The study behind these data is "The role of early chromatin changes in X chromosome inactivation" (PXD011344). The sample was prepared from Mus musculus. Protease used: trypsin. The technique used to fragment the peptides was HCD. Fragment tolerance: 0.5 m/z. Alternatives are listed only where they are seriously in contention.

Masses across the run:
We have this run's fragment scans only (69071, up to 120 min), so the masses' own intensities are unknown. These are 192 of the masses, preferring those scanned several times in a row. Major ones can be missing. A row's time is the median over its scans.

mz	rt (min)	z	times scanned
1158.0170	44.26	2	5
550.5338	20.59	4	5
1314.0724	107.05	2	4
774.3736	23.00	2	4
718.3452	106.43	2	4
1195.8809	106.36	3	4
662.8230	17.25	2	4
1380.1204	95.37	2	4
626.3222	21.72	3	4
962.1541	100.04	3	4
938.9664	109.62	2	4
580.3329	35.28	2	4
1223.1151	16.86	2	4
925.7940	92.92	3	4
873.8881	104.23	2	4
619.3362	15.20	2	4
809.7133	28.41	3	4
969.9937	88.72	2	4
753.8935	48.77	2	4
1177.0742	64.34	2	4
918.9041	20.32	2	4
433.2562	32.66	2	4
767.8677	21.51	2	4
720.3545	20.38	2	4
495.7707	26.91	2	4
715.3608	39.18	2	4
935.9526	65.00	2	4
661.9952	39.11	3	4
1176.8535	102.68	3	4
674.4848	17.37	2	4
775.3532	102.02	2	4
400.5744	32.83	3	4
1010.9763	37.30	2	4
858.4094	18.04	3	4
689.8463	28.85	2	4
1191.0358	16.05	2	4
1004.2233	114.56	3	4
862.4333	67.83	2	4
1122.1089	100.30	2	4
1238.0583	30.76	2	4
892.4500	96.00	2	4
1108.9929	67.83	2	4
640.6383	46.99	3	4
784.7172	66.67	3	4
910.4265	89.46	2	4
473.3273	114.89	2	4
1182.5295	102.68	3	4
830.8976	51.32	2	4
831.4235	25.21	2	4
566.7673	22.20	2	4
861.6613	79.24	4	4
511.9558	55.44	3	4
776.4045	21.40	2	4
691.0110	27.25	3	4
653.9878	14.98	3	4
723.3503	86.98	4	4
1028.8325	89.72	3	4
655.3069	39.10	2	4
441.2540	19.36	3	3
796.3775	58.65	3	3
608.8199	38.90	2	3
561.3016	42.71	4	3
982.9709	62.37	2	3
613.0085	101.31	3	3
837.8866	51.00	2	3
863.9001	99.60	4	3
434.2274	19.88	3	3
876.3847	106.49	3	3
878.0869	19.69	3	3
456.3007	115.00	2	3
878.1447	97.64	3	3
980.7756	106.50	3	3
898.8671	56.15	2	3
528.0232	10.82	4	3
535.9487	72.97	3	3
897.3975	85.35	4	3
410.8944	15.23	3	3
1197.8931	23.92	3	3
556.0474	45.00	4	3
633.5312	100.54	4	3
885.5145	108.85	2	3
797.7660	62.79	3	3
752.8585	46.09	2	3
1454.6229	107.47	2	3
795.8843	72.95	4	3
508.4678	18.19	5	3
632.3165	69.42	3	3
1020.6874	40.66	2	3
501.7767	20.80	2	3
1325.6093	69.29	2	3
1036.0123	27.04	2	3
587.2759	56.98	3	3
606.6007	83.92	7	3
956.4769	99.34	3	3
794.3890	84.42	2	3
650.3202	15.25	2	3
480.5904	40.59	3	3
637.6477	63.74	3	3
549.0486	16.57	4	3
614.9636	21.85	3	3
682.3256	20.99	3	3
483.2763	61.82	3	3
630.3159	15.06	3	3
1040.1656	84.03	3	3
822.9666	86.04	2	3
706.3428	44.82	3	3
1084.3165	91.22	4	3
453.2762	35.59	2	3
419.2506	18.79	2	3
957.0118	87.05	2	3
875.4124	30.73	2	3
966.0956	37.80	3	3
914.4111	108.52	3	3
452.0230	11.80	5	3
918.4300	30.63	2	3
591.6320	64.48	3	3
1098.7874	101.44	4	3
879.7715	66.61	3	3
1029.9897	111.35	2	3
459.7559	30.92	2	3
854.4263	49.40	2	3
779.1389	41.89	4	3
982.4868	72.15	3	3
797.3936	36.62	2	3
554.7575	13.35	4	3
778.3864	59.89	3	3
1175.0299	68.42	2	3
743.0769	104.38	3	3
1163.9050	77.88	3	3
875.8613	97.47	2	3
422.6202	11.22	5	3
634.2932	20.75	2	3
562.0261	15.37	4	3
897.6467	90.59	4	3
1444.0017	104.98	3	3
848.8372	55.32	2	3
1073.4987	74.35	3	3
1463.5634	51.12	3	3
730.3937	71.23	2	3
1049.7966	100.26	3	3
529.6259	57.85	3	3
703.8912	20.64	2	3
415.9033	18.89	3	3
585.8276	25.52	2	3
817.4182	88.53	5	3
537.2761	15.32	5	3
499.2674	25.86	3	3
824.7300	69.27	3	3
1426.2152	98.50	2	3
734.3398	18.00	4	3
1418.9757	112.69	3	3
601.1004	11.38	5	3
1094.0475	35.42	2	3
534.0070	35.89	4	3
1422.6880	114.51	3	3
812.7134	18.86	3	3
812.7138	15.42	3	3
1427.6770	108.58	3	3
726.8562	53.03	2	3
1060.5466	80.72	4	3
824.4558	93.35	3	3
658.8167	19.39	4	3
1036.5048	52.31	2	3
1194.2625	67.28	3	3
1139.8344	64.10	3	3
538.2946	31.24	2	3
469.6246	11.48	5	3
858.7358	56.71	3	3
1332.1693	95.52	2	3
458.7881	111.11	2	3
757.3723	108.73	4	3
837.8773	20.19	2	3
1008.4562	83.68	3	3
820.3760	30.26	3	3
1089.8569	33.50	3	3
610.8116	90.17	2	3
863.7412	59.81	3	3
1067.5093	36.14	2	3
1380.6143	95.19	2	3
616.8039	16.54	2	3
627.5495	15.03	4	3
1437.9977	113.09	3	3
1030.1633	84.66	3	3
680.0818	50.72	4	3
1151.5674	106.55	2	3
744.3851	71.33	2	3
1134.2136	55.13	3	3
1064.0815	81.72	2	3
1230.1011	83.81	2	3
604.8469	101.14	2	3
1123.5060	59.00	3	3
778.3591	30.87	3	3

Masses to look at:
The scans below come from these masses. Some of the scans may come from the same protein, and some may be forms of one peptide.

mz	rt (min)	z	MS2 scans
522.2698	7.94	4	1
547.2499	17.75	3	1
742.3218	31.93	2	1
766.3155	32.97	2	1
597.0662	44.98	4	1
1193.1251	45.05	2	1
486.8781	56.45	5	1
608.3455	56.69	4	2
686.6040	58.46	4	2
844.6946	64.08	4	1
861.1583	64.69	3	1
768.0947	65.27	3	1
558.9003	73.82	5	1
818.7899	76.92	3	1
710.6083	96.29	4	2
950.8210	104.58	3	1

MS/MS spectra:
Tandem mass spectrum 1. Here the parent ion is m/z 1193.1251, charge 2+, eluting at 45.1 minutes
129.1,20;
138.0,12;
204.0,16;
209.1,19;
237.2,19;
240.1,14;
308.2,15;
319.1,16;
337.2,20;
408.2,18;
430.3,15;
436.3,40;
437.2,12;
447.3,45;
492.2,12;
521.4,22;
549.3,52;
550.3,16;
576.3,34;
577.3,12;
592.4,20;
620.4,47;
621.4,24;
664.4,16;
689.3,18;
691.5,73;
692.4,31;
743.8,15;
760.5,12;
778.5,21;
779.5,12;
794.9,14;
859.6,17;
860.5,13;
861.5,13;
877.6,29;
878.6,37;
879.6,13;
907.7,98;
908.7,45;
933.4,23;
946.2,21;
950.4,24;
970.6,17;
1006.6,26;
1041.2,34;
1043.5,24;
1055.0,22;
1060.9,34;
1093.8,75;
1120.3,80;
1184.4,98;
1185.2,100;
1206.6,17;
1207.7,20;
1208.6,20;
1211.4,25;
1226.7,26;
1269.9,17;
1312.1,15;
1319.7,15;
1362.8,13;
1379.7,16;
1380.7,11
Ion assignments:
y1-H2O: 129.1
y3: 319.1
b3: 337.2
a4: 408.2
y4-NH3: 430.3
b4: 436.3
b4 isotope: 437.2
y4: 447.3
a5: 521.4
b5: 549.3
b5 isotope: 550.3
y5: 576.3
y5 isotope: 577.3
a6: 592.4
b6: 620.4
b6 isotope: 621.4
y6: 689.3
b7: 691.5
b7 isotope: 692.4
b8-H2O: 760.5
b8: 778.5
b8 isotope: 779.5
b9-H2O: 859.6
b9: 877.6
y8-NH3: 933.4
y8: 950.4
b10: 1006.6
y20++: 1093.8
b21++ or y21-H2O++: 1120.3
precursor-H2O++: 1184.4
y12: 1379.7
y12 isotope: 1380.7
Proposed peptide: KAHVLAASVEQATENFLEKGDK
Assignment confidence: 0.99

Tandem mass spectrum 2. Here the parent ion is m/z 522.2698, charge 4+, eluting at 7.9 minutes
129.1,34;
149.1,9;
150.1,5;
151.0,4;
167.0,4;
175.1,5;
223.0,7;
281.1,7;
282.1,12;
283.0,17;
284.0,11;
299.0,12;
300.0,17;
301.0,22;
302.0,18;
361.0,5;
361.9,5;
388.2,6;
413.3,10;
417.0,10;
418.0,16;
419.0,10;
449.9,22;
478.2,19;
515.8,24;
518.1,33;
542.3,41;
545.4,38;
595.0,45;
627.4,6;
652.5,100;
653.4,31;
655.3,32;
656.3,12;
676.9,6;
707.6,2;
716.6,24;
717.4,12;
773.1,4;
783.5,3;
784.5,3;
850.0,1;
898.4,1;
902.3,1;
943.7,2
Ion assignments:
a1: 129.1
y1: 175.1
y4: 388.2
b3: 413.3
b7++: 449.9
y13+++: 478.2
y14+++: 515.8
precursor-H2O++++: 518.1
b4: 542.3
y10++: 545.4
y11++: 595.0
a5: 627.4
y12++: 652.5
b5: 655.3
b5 isotope: 656.3
y13++: 716.6
y14++: 773.1
b6: 783.5
b13++: 784.5
b7: 898.4
Proposed peptide: RQQELKDVGNRDQMAAAR
Assignment confidence: 0.99

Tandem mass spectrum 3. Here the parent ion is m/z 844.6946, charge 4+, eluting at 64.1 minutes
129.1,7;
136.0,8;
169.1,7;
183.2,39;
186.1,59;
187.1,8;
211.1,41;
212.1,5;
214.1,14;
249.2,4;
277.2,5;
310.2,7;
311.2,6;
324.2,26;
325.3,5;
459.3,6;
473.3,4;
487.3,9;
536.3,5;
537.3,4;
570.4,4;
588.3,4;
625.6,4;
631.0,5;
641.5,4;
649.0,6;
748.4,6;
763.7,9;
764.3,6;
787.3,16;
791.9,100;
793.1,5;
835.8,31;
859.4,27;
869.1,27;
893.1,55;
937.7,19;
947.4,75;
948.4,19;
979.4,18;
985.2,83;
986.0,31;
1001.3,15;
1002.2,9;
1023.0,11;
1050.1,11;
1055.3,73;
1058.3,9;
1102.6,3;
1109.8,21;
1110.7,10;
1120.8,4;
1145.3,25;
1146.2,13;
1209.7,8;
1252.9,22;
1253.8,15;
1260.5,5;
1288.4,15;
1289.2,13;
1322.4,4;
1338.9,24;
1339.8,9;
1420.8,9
Ion assignments:
y1-H2O: 129.1
imm Y: 136.0
a2: 186.1
b2: 214.1
y2: 310.2
y4: 536.3
y16+++: 625.6
y22+++: 835.8
y23+++: 859.4
y15++ or b16++: 869.1
y24+++: 893.1
y16++: 937.7
y25+++ or b26+++: 947.4
y26+++ or b27+++: 985.2
y17++: 1001.3
y28+++: 1055.3
y18++: 1058.3
y9-H2O: 1102.6
y19++: 1109.8
y9: 1120.8
y20++: 1145.3
y22++: 1252.9
y23++: 1288.4
y24++: 1338.9
Proposed peptide: NVPILYTASQACLQHPDVAAYKANRDLIYK
Assignment confidence: 0.99

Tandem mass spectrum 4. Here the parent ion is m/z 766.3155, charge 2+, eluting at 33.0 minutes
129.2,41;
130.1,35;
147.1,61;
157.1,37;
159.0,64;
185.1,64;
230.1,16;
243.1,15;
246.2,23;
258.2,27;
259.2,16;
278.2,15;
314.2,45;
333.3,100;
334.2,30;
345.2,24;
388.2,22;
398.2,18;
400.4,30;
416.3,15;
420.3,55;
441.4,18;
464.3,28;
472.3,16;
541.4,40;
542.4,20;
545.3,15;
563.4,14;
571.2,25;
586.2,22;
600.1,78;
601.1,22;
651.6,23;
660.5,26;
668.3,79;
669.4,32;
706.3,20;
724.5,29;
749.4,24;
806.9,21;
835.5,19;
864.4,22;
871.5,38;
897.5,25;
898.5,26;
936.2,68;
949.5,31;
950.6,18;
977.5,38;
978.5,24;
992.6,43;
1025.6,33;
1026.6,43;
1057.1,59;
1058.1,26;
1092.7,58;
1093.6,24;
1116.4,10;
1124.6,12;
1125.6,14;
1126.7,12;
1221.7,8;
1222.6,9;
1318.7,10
Ion assignments:
y1-H2O: 129.2
y1: 147.1
b2: 159.0
b3: 230.1
y2: 246.2
y3: 333.3
a5: 388.2
b5-H2O: 398.2
b5: 416.3
y4: 420.3
b6-H2O: 545.3
b6: 563.4
y5: 571.2
y6: 668.3
y6 isotope: 669.4
b8: 749.4
b9: 864.4
y10: 1116.4
Proposed peptide: SAAGEFADDPC[+47.9847]SSVK
Assignment confidence: 0.90

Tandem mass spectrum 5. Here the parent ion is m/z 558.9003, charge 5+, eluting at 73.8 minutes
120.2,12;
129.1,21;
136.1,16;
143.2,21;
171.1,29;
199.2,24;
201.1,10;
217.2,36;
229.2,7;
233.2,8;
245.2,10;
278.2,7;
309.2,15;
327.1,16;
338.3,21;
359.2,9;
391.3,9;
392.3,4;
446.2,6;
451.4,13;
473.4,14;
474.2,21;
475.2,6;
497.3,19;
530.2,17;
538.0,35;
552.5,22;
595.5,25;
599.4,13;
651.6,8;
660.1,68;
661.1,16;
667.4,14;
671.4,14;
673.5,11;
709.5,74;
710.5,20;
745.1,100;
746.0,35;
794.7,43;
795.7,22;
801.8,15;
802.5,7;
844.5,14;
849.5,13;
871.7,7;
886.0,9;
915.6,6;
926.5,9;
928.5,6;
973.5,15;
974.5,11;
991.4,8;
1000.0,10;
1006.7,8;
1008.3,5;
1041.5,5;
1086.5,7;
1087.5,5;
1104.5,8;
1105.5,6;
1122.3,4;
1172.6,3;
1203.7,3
Ion assignments:
imm F: 120.2
y1-H2O: 129.1
b2: 217.2
y2: 278.2
b3-H2O: 327.1
y3: 391.3
y12+++: 473.4
b4-H2O: 474.2
y13+++: 497.3
y14+++: 530.2
y9++: 538.0
y10++: 595.5
y11++: 660.1
y12++: 709.5
y13++: 745.1
y14++: 794.7
b14++: 801.8
y7-NH3: 802.5
b8-H2O: 973.5
b8: 991.4
b18-H2O++: 1041.5
b9-H2O: 1086.5
b9: 1104.5
b9 isotope: 1105.5
y10-NH3: 1172.6
b10: 1203.7
Proposed peptide: ESQFLKEELVVAVEDVRKQGDLMK
Assignment confidence: 0.90

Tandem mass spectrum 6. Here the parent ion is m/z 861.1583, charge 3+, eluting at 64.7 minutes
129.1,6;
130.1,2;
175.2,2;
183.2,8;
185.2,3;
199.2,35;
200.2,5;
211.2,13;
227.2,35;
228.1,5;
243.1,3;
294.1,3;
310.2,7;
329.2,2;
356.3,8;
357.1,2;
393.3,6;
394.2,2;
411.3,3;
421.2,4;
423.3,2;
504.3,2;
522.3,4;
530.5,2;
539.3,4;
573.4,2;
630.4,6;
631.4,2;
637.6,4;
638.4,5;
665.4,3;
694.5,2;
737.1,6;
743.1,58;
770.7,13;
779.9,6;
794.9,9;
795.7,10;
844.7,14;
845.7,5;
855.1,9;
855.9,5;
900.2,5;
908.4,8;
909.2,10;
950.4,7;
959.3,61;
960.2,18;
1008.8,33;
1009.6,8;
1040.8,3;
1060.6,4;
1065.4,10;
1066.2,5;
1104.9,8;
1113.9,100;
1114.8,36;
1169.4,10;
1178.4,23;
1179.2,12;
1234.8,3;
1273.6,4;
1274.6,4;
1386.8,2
Ion assignments:
y1-H2O: 129.1
a2: 199.2
b2: 227.2
b3: 356.3
b3 isotope: 357.1
y5: 573.4
y6: 630.4
y6 isotope: 631.4
b6: 665.4
y21+++: 743.1
y15++: 794.9
y16++: 844.7
precursor-H2O+++: 855.1
y17++: 908.4
y18++: 959.3
y19++: 1008.8
y10: 1060.6
y20++: 1065.4
y21-H2O++: 1104.9
y21++: 1113.9
y22-H2O++: 1169.4
y22++: 1178.4
y23++: 1234.8
y12: 1273.6
y12 isotope: 1274.6
y13: 1386.8
Proposed peptide: LLEPLVTQVTTLVNTNSKGPSNKK
Assignment confidence: 0.99

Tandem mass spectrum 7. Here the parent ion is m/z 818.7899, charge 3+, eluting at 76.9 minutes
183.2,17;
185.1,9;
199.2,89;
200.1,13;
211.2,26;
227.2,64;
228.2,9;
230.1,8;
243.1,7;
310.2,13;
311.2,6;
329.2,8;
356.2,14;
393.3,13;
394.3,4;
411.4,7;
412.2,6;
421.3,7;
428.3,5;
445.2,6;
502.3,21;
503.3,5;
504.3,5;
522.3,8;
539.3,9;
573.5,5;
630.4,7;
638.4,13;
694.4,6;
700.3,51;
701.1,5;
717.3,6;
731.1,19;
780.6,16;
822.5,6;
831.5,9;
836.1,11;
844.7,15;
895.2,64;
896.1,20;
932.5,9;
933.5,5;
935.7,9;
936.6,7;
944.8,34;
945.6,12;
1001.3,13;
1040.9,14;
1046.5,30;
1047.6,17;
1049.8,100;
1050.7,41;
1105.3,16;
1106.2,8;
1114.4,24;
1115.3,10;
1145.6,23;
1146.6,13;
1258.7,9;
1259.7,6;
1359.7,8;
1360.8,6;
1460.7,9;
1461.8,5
Ion assignments:
a2: 199.2
b2: 227.2
y2-H2O: 243.1
b3: 356.2
y4-NH3: 428.3
y4: 445.2
y5: 502.3
y5 isotope: 503.3
y11++: 573.5
y6: 630.4
y20+++ or y7-NH3: 700.3
y7: 717.3
y14++: 731.1
y15++: 780.6
y8: 831.5
y16++: 844.7
y17++: 895.2
y9: 932.5
y9 isotope: 933.5
y18-H2O++: 935.7
y18++: 944.8
y19++: 1001.3
y10: 1046.5
y10 isotope: 1047.6
y20++: 1049.8
y21-H2O++: 1105.3
y21++: 1114.4
y11: 1145.6
y11 isotope: 1146.6
y12: 1258.7
y12 isotope: 1259.7
y13: 1359.7
y13 isotope: 1360.8
y14: 1460.7
y14 isotope: 1461.8
Proposed peptide: LLEPLVTQVTTLVNTNSKGPSNK picked at isotope +1
Assignment confidence: 0.60
Competing matches: LLEPLVTQVTTLVN[+0.9840]TNSKGPSNK, probability 0.15; LLEPLVTQ[+0.9840]VTTLVNTNSKGPSNK, probability 0.05; other, probability 0.20

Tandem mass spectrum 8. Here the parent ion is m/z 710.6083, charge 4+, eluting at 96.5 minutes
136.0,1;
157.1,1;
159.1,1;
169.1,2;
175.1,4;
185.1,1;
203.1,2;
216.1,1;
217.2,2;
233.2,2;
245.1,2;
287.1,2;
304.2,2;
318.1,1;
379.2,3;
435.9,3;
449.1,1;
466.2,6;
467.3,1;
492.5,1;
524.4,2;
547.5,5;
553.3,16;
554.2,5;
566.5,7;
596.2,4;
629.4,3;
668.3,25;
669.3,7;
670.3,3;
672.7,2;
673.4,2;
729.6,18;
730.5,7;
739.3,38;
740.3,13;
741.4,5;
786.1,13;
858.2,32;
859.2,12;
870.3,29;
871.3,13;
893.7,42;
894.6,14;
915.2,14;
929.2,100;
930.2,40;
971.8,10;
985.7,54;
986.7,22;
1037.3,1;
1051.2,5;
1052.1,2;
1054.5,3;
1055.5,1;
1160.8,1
Ion assignments:
y1: 175.1
b2-NH3: 287.1
y3: 379.2
y8++: 435.9
y4: 466.2
y4 isotope: 467.3
y5: 553.3
y5 isotope: 554.2
b10++: 629.4
y6: 668.3
y6 isotope: 669.3
b12++: 729.6
y7: 739.3
y7 isotope: 740.3
b13++: 786.1
b15++: 858.2
y8: 870.3
y8 isotope: 871.3
b16++: 893.7
b17++: 929.2
b18++: 985.7
b19++: 1051.2
y10: 1054.5
y10 isotope: 1055.5
Proposed peptide: FRPSLEERLESIISGAALMADSSCTR
Assignment confidence: 0.99

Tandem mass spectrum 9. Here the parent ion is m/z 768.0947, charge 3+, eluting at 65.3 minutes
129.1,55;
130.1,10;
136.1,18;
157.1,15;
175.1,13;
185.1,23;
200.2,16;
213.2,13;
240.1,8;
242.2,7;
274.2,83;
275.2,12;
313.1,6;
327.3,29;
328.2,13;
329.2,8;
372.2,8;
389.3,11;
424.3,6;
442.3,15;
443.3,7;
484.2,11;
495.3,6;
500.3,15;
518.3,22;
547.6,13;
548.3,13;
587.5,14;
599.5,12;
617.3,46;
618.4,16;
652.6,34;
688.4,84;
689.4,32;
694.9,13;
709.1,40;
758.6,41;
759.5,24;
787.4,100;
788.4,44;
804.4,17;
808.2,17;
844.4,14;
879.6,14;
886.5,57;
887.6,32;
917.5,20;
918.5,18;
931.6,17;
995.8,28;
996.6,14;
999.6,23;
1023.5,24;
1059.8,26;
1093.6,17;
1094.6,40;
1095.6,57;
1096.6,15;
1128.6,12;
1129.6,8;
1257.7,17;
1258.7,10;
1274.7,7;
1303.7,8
Ion assignments:
y1: 175.1
b2: 185.1
y2: 274.2
b3: 313.1
y3-NH3: 372.2
y3: 389.3
b4-H2O: 424.3
b4: 442.3
y4: 518.3
y5: 617.3
y5 isotope: 618.4
b11++: 652.6
y6: 688.4
y6 isotope: 689.4
b12++: 709.1
b13++: 758.6
y7: 787.4
y7 isotope: 788.4
b7: 804.4
b14++: 808.2
y8: 886.5
b8: 917.5
y17++: 995.8
y9: 999.6
y18++: 1059.8
y10: 1128.6
y10 isotope: 1129.6
y11: 1257.7
y11 isotope: 1258.7
b11: 1303.7
Proposed peptide: IAKESQFLKEELVVAVEDVR
Assignment confidence: 0.99

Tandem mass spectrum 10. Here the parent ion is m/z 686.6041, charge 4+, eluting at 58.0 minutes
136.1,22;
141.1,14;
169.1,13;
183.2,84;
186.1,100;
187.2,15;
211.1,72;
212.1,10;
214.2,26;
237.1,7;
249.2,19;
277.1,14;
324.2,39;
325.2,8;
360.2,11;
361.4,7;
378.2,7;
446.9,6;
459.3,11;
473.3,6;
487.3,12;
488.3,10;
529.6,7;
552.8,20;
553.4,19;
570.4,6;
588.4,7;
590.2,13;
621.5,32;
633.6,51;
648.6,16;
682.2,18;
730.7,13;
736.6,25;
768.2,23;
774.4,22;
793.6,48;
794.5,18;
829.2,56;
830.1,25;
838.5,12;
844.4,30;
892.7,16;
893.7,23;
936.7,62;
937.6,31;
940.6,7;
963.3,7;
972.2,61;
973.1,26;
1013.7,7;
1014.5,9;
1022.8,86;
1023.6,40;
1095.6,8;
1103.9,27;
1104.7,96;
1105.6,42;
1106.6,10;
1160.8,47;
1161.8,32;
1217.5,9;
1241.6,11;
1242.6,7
Compared with scan 3, this peptide measures about 632.36 Da lighter. The peaks in common include that scan's b2. Moved by the same mass, divided by the ion's charge: scan 3's y16++ to 621.5 (y11++ here), y20++ to 829.2 (y15++ here), y22++ to 936.7 (y17++ here), y23++ to 972.2 (y18++ here), y23+++ to 648.6 (y18+++ here).
Ion assignments:
imm Y: 136.1
a2: 186.1
b2: 214.2
y3: 360.2
y8++: 446.9
y14+++: 529.6
y11++: 621.5
y18+++: 648.6
y20+++: 736.6
y21+++: 774.4
y7 or y14++: 793.6
y15++: 829.2
y23+++: 844.4
y8: 892.7
y17++: 936.7
y18-H2O++: 963.3
y18++: 972.2
y19-H2O++: 1013.7
y19++: 1022.8
y20++: 1103.9
y10: 1104.7
y10 isotope: 1105.6
y21++: 1160.8
y22++: 1217.5
y11: 1241.6
y11 isotope: 1242.6
Proposed peptide: NVPILYTASQACLQHPDVAAYKANR
Assignment confidence: 0.99

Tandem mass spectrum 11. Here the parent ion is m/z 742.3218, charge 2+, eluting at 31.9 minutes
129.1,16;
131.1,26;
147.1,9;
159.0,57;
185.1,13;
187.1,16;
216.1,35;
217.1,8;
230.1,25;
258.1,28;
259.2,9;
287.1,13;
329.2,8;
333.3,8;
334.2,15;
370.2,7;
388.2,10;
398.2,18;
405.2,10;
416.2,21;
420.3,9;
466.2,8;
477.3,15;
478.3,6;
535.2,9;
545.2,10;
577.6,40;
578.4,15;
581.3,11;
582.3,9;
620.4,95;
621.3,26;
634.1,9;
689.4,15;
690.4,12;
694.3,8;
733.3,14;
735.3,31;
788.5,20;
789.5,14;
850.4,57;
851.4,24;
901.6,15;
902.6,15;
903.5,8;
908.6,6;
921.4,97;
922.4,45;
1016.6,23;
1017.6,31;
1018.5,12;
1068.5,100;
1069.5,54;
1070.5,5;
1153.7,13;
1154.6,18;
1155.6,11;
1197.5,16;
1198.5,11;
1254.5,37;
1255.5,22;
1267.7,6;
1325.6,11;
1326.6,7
Against scan 4, the neutral mass is about 47.99 Da lighter. The peaks in common include that scan's b2, b3, b5, y1, y3 and y4. Moved by the same mass: scan 4's y6 to 620.4, y10 to 1068.5.
Ion assignments:
y1-H2O: 129.1
a2: 131.1
y1: 147.1
b2: 159.0
b3: 230.1
b4: 287.1
y3: 333.3
a5: 388.2
b5-H2O: 398.2
b5: 416.2
y4: 420.3
a6 or y10++: 535.2
b6-H2O: 545.2
y6: 620.4
y6 isotope: 621.3
precursor-H2O++: 733.3
y7: 735.3
y8: 850.4
y8 isotope: 851.4
y9: 921.4
y9 isotope: 922.4
y10: 1068.5
y10 isotope: 1069.5
y11: 1197.5
y11 isotope: 1198.5
y12: 1254.5
y12 isotope: 1255.5
y13: 1325.6
y13 isotope: 1326.6
Proposed peptide: SAAGEFADDPCSSVK
Assignment confidence: 0.99

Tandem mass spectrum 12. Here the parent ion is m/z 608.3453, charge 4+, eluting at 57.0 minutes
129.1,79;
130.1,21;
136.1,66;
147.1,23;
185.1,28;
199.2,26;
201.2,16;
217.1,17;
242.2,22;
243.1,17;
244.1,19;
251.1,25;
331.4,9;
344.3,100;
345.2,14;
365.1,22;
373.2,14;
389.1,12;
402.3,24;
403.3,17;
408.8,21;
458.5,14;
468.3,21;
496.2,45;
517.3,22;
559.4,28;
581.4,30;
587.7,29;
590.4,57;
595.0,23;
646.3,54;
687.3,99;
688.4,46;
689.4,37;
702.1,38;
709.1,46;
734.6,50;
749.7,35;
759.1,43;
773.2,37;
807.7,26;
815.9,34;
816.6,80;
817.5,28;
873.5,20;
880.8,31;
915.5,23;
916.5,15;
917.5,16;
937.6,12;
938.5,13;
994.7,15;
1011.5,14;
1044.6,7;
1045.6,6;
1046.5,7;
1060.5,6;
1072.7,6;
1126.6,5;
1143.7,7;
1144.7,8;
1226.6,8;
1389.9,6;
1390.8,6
Against scan 9, the neutral mass is about 128.09 Da heavier. Shared peaks include that scan's b2, b8 and b12++. Shifted by that mass: that scan's y2 to 402.3 (y3 here), y3 to 517.3 (y4 here), y4 to 646.3 (y5 here), y6 to 816.6 (y7 here), y7 to 915.5 (y8 here).
Ion assignments:
y1-H2O: 129.1
y1: 147.1
b2: 185.1
y6++: 373.2
y3: 402.3
y7++: 408.8
y8++: 458.5
y4: 517.3
b10++: 587.7
y5: 646.3
b12++: 709.1
y19+++ or b13-H2O++: 749.7
y20+++: 773.2
y7: 816.6
y7 isotope: 817.5
y8: 915.5
y8 isotope: 916.5
b8: 917.5
Proposed peptide: IAKESQFLKEELVVAVEDVRK
Assignment confidence: 0.99

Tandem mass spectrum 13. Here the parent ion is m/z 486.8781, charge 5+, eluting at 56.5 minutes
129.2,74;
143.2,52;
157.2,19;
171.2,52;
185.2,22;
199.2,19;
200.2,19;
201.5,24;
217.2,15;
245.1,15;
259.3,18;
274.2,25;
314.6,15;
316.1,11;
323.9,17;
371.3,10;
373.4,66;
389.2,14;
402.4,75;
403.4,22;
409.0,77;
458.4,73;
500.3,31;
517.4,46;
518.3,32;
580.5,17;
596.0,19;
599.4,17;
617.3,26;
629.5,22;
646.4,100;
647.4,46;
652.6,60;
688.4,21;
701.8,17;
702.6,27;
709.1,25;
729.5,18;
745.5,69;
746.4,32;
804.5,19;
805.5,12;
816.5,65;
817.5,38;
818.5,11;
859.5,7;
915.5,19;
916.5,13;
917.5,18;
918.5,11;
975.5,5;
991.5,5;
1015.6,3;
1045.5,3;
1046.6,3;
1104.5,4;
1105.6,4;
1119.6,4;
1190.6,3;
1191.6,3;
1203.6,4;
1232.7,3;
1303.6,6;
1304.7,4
Same neutral mass as scan 12, at another charge. Recurring here: scan 12's y3, y4, y5, y6++, y7, y7++, y8 and y8++.
Ion assignments:
y1-H2O: 129.2
a2 or b3++: 157.2
b2: 185.2
y4++: 259.3
y5++: 323.9
y6++: 373.4
y3: 402.4
y3 isotope: 403.4
y7++: 409.0
y8++: 458.4
y4: 517.4
b16+++: 596.0
y5: 646.4
y5 isotope: 647.4
b11++: 652.6
b12++: 709.1
y6: 745.5
y6 isotope: 746.4
b7: 804.5
b7 isotope: 805.5
y7: 816.5
y7 isotope: 817.5
y8: 915.5
y8 isotope: 916.5
b8: 917.5
b8 isotope: 918.5
b9: 1045.5
b11: 1303.6
b11 isotope: 1304.7
Proposed peptide: IAKESQFLKEELVVAVEDVRK
Assignment confidence: 0.99

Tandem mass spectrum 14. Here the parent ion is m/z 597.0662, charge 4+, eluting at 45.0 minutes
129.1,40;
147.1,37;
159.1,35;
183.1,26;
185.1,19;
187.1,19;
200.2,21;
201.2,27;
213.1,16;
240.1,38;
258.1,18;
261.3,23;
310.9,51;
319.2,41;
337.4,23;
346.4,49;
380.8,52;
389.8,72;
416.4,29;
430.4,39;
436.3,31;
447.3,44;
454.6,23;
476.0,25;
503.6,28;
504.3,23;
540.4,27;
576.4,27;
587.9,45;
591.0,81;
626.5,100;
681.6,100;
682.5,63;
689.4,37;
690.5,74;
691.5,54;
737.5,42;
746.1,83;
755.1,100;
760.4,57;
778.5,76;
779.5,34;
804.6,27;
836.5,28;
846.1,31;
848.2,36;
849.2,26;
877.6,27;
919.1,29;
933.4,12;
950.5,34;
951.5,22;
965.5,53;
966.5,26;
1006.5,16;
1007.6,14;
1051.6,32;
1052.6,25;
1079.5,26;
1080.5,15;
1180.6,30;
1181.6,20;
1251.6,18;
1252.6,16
The same neutral mass as scan 1, at another charge and at about the same time. The peaks in common include that scan's b8, b9, b10, y3, y4, y5, y6 and y8.
Ion assignments:
y1-H2O: 129.1
y1: 147.1
b2-NH3: 183.1
b2: 200.2
b6++: 310.9
y3: 319.2
b7++: 346.4
b8++: 389.8
b4: 436.3
y4: 447.3
y8++: 476.0
y13+++ or b10++: 503.6
y9++: 540.4
y5: 576.4
y10++: 591.0
y11++: 626.5
y6: 689.4
y12++: 690.5
y13++: 755.1
b8-H2O: 760.4
b8: 778.5
b8 isotope: 779.5
y14++: 804.6
y7: 836.5
y15++: 848.2
b9: 877.6
y17++: 919.1
y8-NH3: 933.4
y8: 950.5
y8 isotope: 951.5
b10: 1006.5
y9: 1079.5
y9 isotope: 1080.5
y10: 1180.6
y10 isotope: 1181.6
y11: 1251.6
y11 isotope: 1252.6
Proposed peptide: KAHVLAASVEQATENFLEKGDK
Assignment confidence: 0.99

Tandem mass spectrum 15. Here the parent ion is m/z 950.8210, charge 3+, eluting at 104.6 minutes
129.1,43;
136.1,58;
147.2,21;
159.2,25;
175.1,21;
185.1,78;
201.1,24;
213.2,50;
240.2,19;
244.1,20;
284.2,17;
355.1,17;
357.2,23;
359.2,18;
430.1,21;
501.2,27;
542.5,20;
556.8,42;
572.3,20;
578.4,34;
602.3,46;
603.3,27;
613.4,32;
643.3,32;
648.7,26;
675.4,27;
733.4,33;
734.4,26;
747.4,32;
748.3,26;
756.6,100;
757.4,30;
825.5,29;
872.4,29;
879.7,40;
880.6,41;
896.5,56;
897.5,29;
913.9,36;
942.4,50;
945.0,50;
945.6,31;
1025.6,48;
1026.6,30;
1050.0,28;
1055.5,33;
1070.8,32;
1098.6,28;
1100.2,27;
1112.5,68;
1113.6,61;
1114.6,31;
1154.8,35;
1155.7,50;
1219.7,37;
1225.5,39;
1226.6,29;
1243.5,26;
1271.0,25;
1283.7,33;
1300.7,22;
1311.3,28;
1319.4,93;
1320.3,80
Ion assignments:
y1-H2O: 129.1
imm Y: 136.1
y1: 147.2
a2: 185.1
b2: 213.2
b3: 284.2
y3: 359.2
b11++: 578.4
b14++: 756.6
precursor-H2O+++: 945.0
b19-H2O++: 1050.0
b11: 1155.7
y21++: 1219.7
Proposed peptide: IVAECNAVRQALQDLLSEYM[+15.9949]NNVLK
Assignment confidence: 0.99

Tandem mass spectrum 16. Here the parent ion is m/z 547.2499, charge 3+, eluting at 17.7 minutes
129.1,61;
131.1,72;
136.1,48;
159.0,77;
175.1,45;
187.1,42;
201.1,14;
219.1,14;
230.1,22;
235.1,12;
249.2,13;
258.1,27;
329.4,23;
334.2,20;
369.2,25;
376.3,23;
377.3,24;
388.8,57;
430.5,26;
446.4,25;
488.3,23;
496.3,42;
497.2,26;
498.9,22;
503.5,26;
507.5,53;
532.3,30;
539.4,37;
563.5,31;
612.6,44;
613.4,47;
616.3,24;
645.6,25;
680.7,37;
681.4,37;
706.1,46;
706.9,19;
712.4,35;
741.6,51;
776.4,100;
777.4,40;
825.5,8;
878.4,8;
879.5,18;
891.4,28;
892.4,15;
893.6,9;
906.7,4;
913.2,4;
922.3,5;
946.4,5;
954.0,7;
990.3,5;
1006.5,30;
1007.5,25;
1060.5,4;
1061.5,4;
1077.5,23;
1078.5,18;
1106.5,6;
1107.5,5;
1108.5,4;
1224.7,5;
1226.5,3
Against scan 11, the neutral mass is about 156.10 Da heavier. Shared peaks include that scan's b2 and b3. Shifted by that mass: that scan's y6 to 776.4 (y7 here), y7 to 891.4 (y8 here), y8 to 1006.5 (y9 here), y9 to 1077.5 (y10 here), y10 to 1224.7 (y11 here).
Ion assignments:
a2: 131.1
b2: 159.0
y1: 175.1
b3: 230.1
y7++: 388.8
y8++: 446.4
y10++: 539.4
y11++: 612.6
b7-H2O: 616.3
y13++: 706.1
y14++: 741.6
y7: 776.4
y7 isotope: 777.4
y8: 891.4
y8 isotope: 892.4
y9: 1006.5
y10-NH3: 1060.5
y10: 1077.5
y10 isotope: 1078.5
y11: 1224.7
Proposed peptide: SAAGEFADDPCSSVKR
Assignment confidence: 0.99

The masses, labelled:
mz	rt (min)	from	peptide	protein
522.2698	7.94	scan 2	RQQELKDVGNRDQMAAAR	Ctnna1
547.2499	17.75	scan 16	SAAGEFADDPCSSVKR	Ctnna1
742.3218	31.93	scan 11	SAAGEFADDPCSSVK	Ctnna1
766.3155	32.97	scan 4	SAAGEFADDPC[+47.9847]SSVK	Ctnna1
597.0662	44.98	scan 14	KAHVLAASVEQATENFLEKGDK	Ctnna1
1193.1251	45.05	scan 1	KAHVLAASVEQATENFLEKGDK	Ctnna1
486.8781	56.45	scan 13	IAKESQFLKEELVVAVEDVRK	Ctnna1
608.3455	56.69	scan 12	IAKESQFLKEELVVAVEDVRK	Ctnna1
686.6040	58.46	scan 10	NVPILYTASQACLQHPDVAAYKANR	Ctnna1
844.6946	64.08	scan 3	NVPILYTASQACLQHPDVAAYKANRDLIYK	Ctnna1
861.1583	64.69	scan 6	LLEPLVTQVTTLVNTNSKGPSNKK	Ctnna1
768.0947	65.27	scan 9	IAKESQFLKEELVVAVEDVR	Ctnna1
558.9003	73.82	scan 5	ESQFLKEELVVAVEDVRKQGDLMK	Ctnna1
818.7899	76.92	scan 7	LLEPLVTQVTTLVNTNSKGPSNK picked at isotope +1 (modification uncertain)	Ctnna1
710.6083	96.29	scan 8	FRPSLEERLESIISGAALMADSSCTR	Ctnna1 (or a close relative)
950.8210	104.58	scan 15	IVAECNAVRQALQDLLSEYM[+15.9949]NNVLK	a variant or close relative of Ctnna1

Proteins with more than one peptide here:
- Scans 1, 2, 3, 4, 5, 6, 7, 8, 9, 10, 11, 12, 13, 14, 15 and 16: 13 peptides of Catenin alpha-1 (Ctnna1, P26231) or of its close relatives.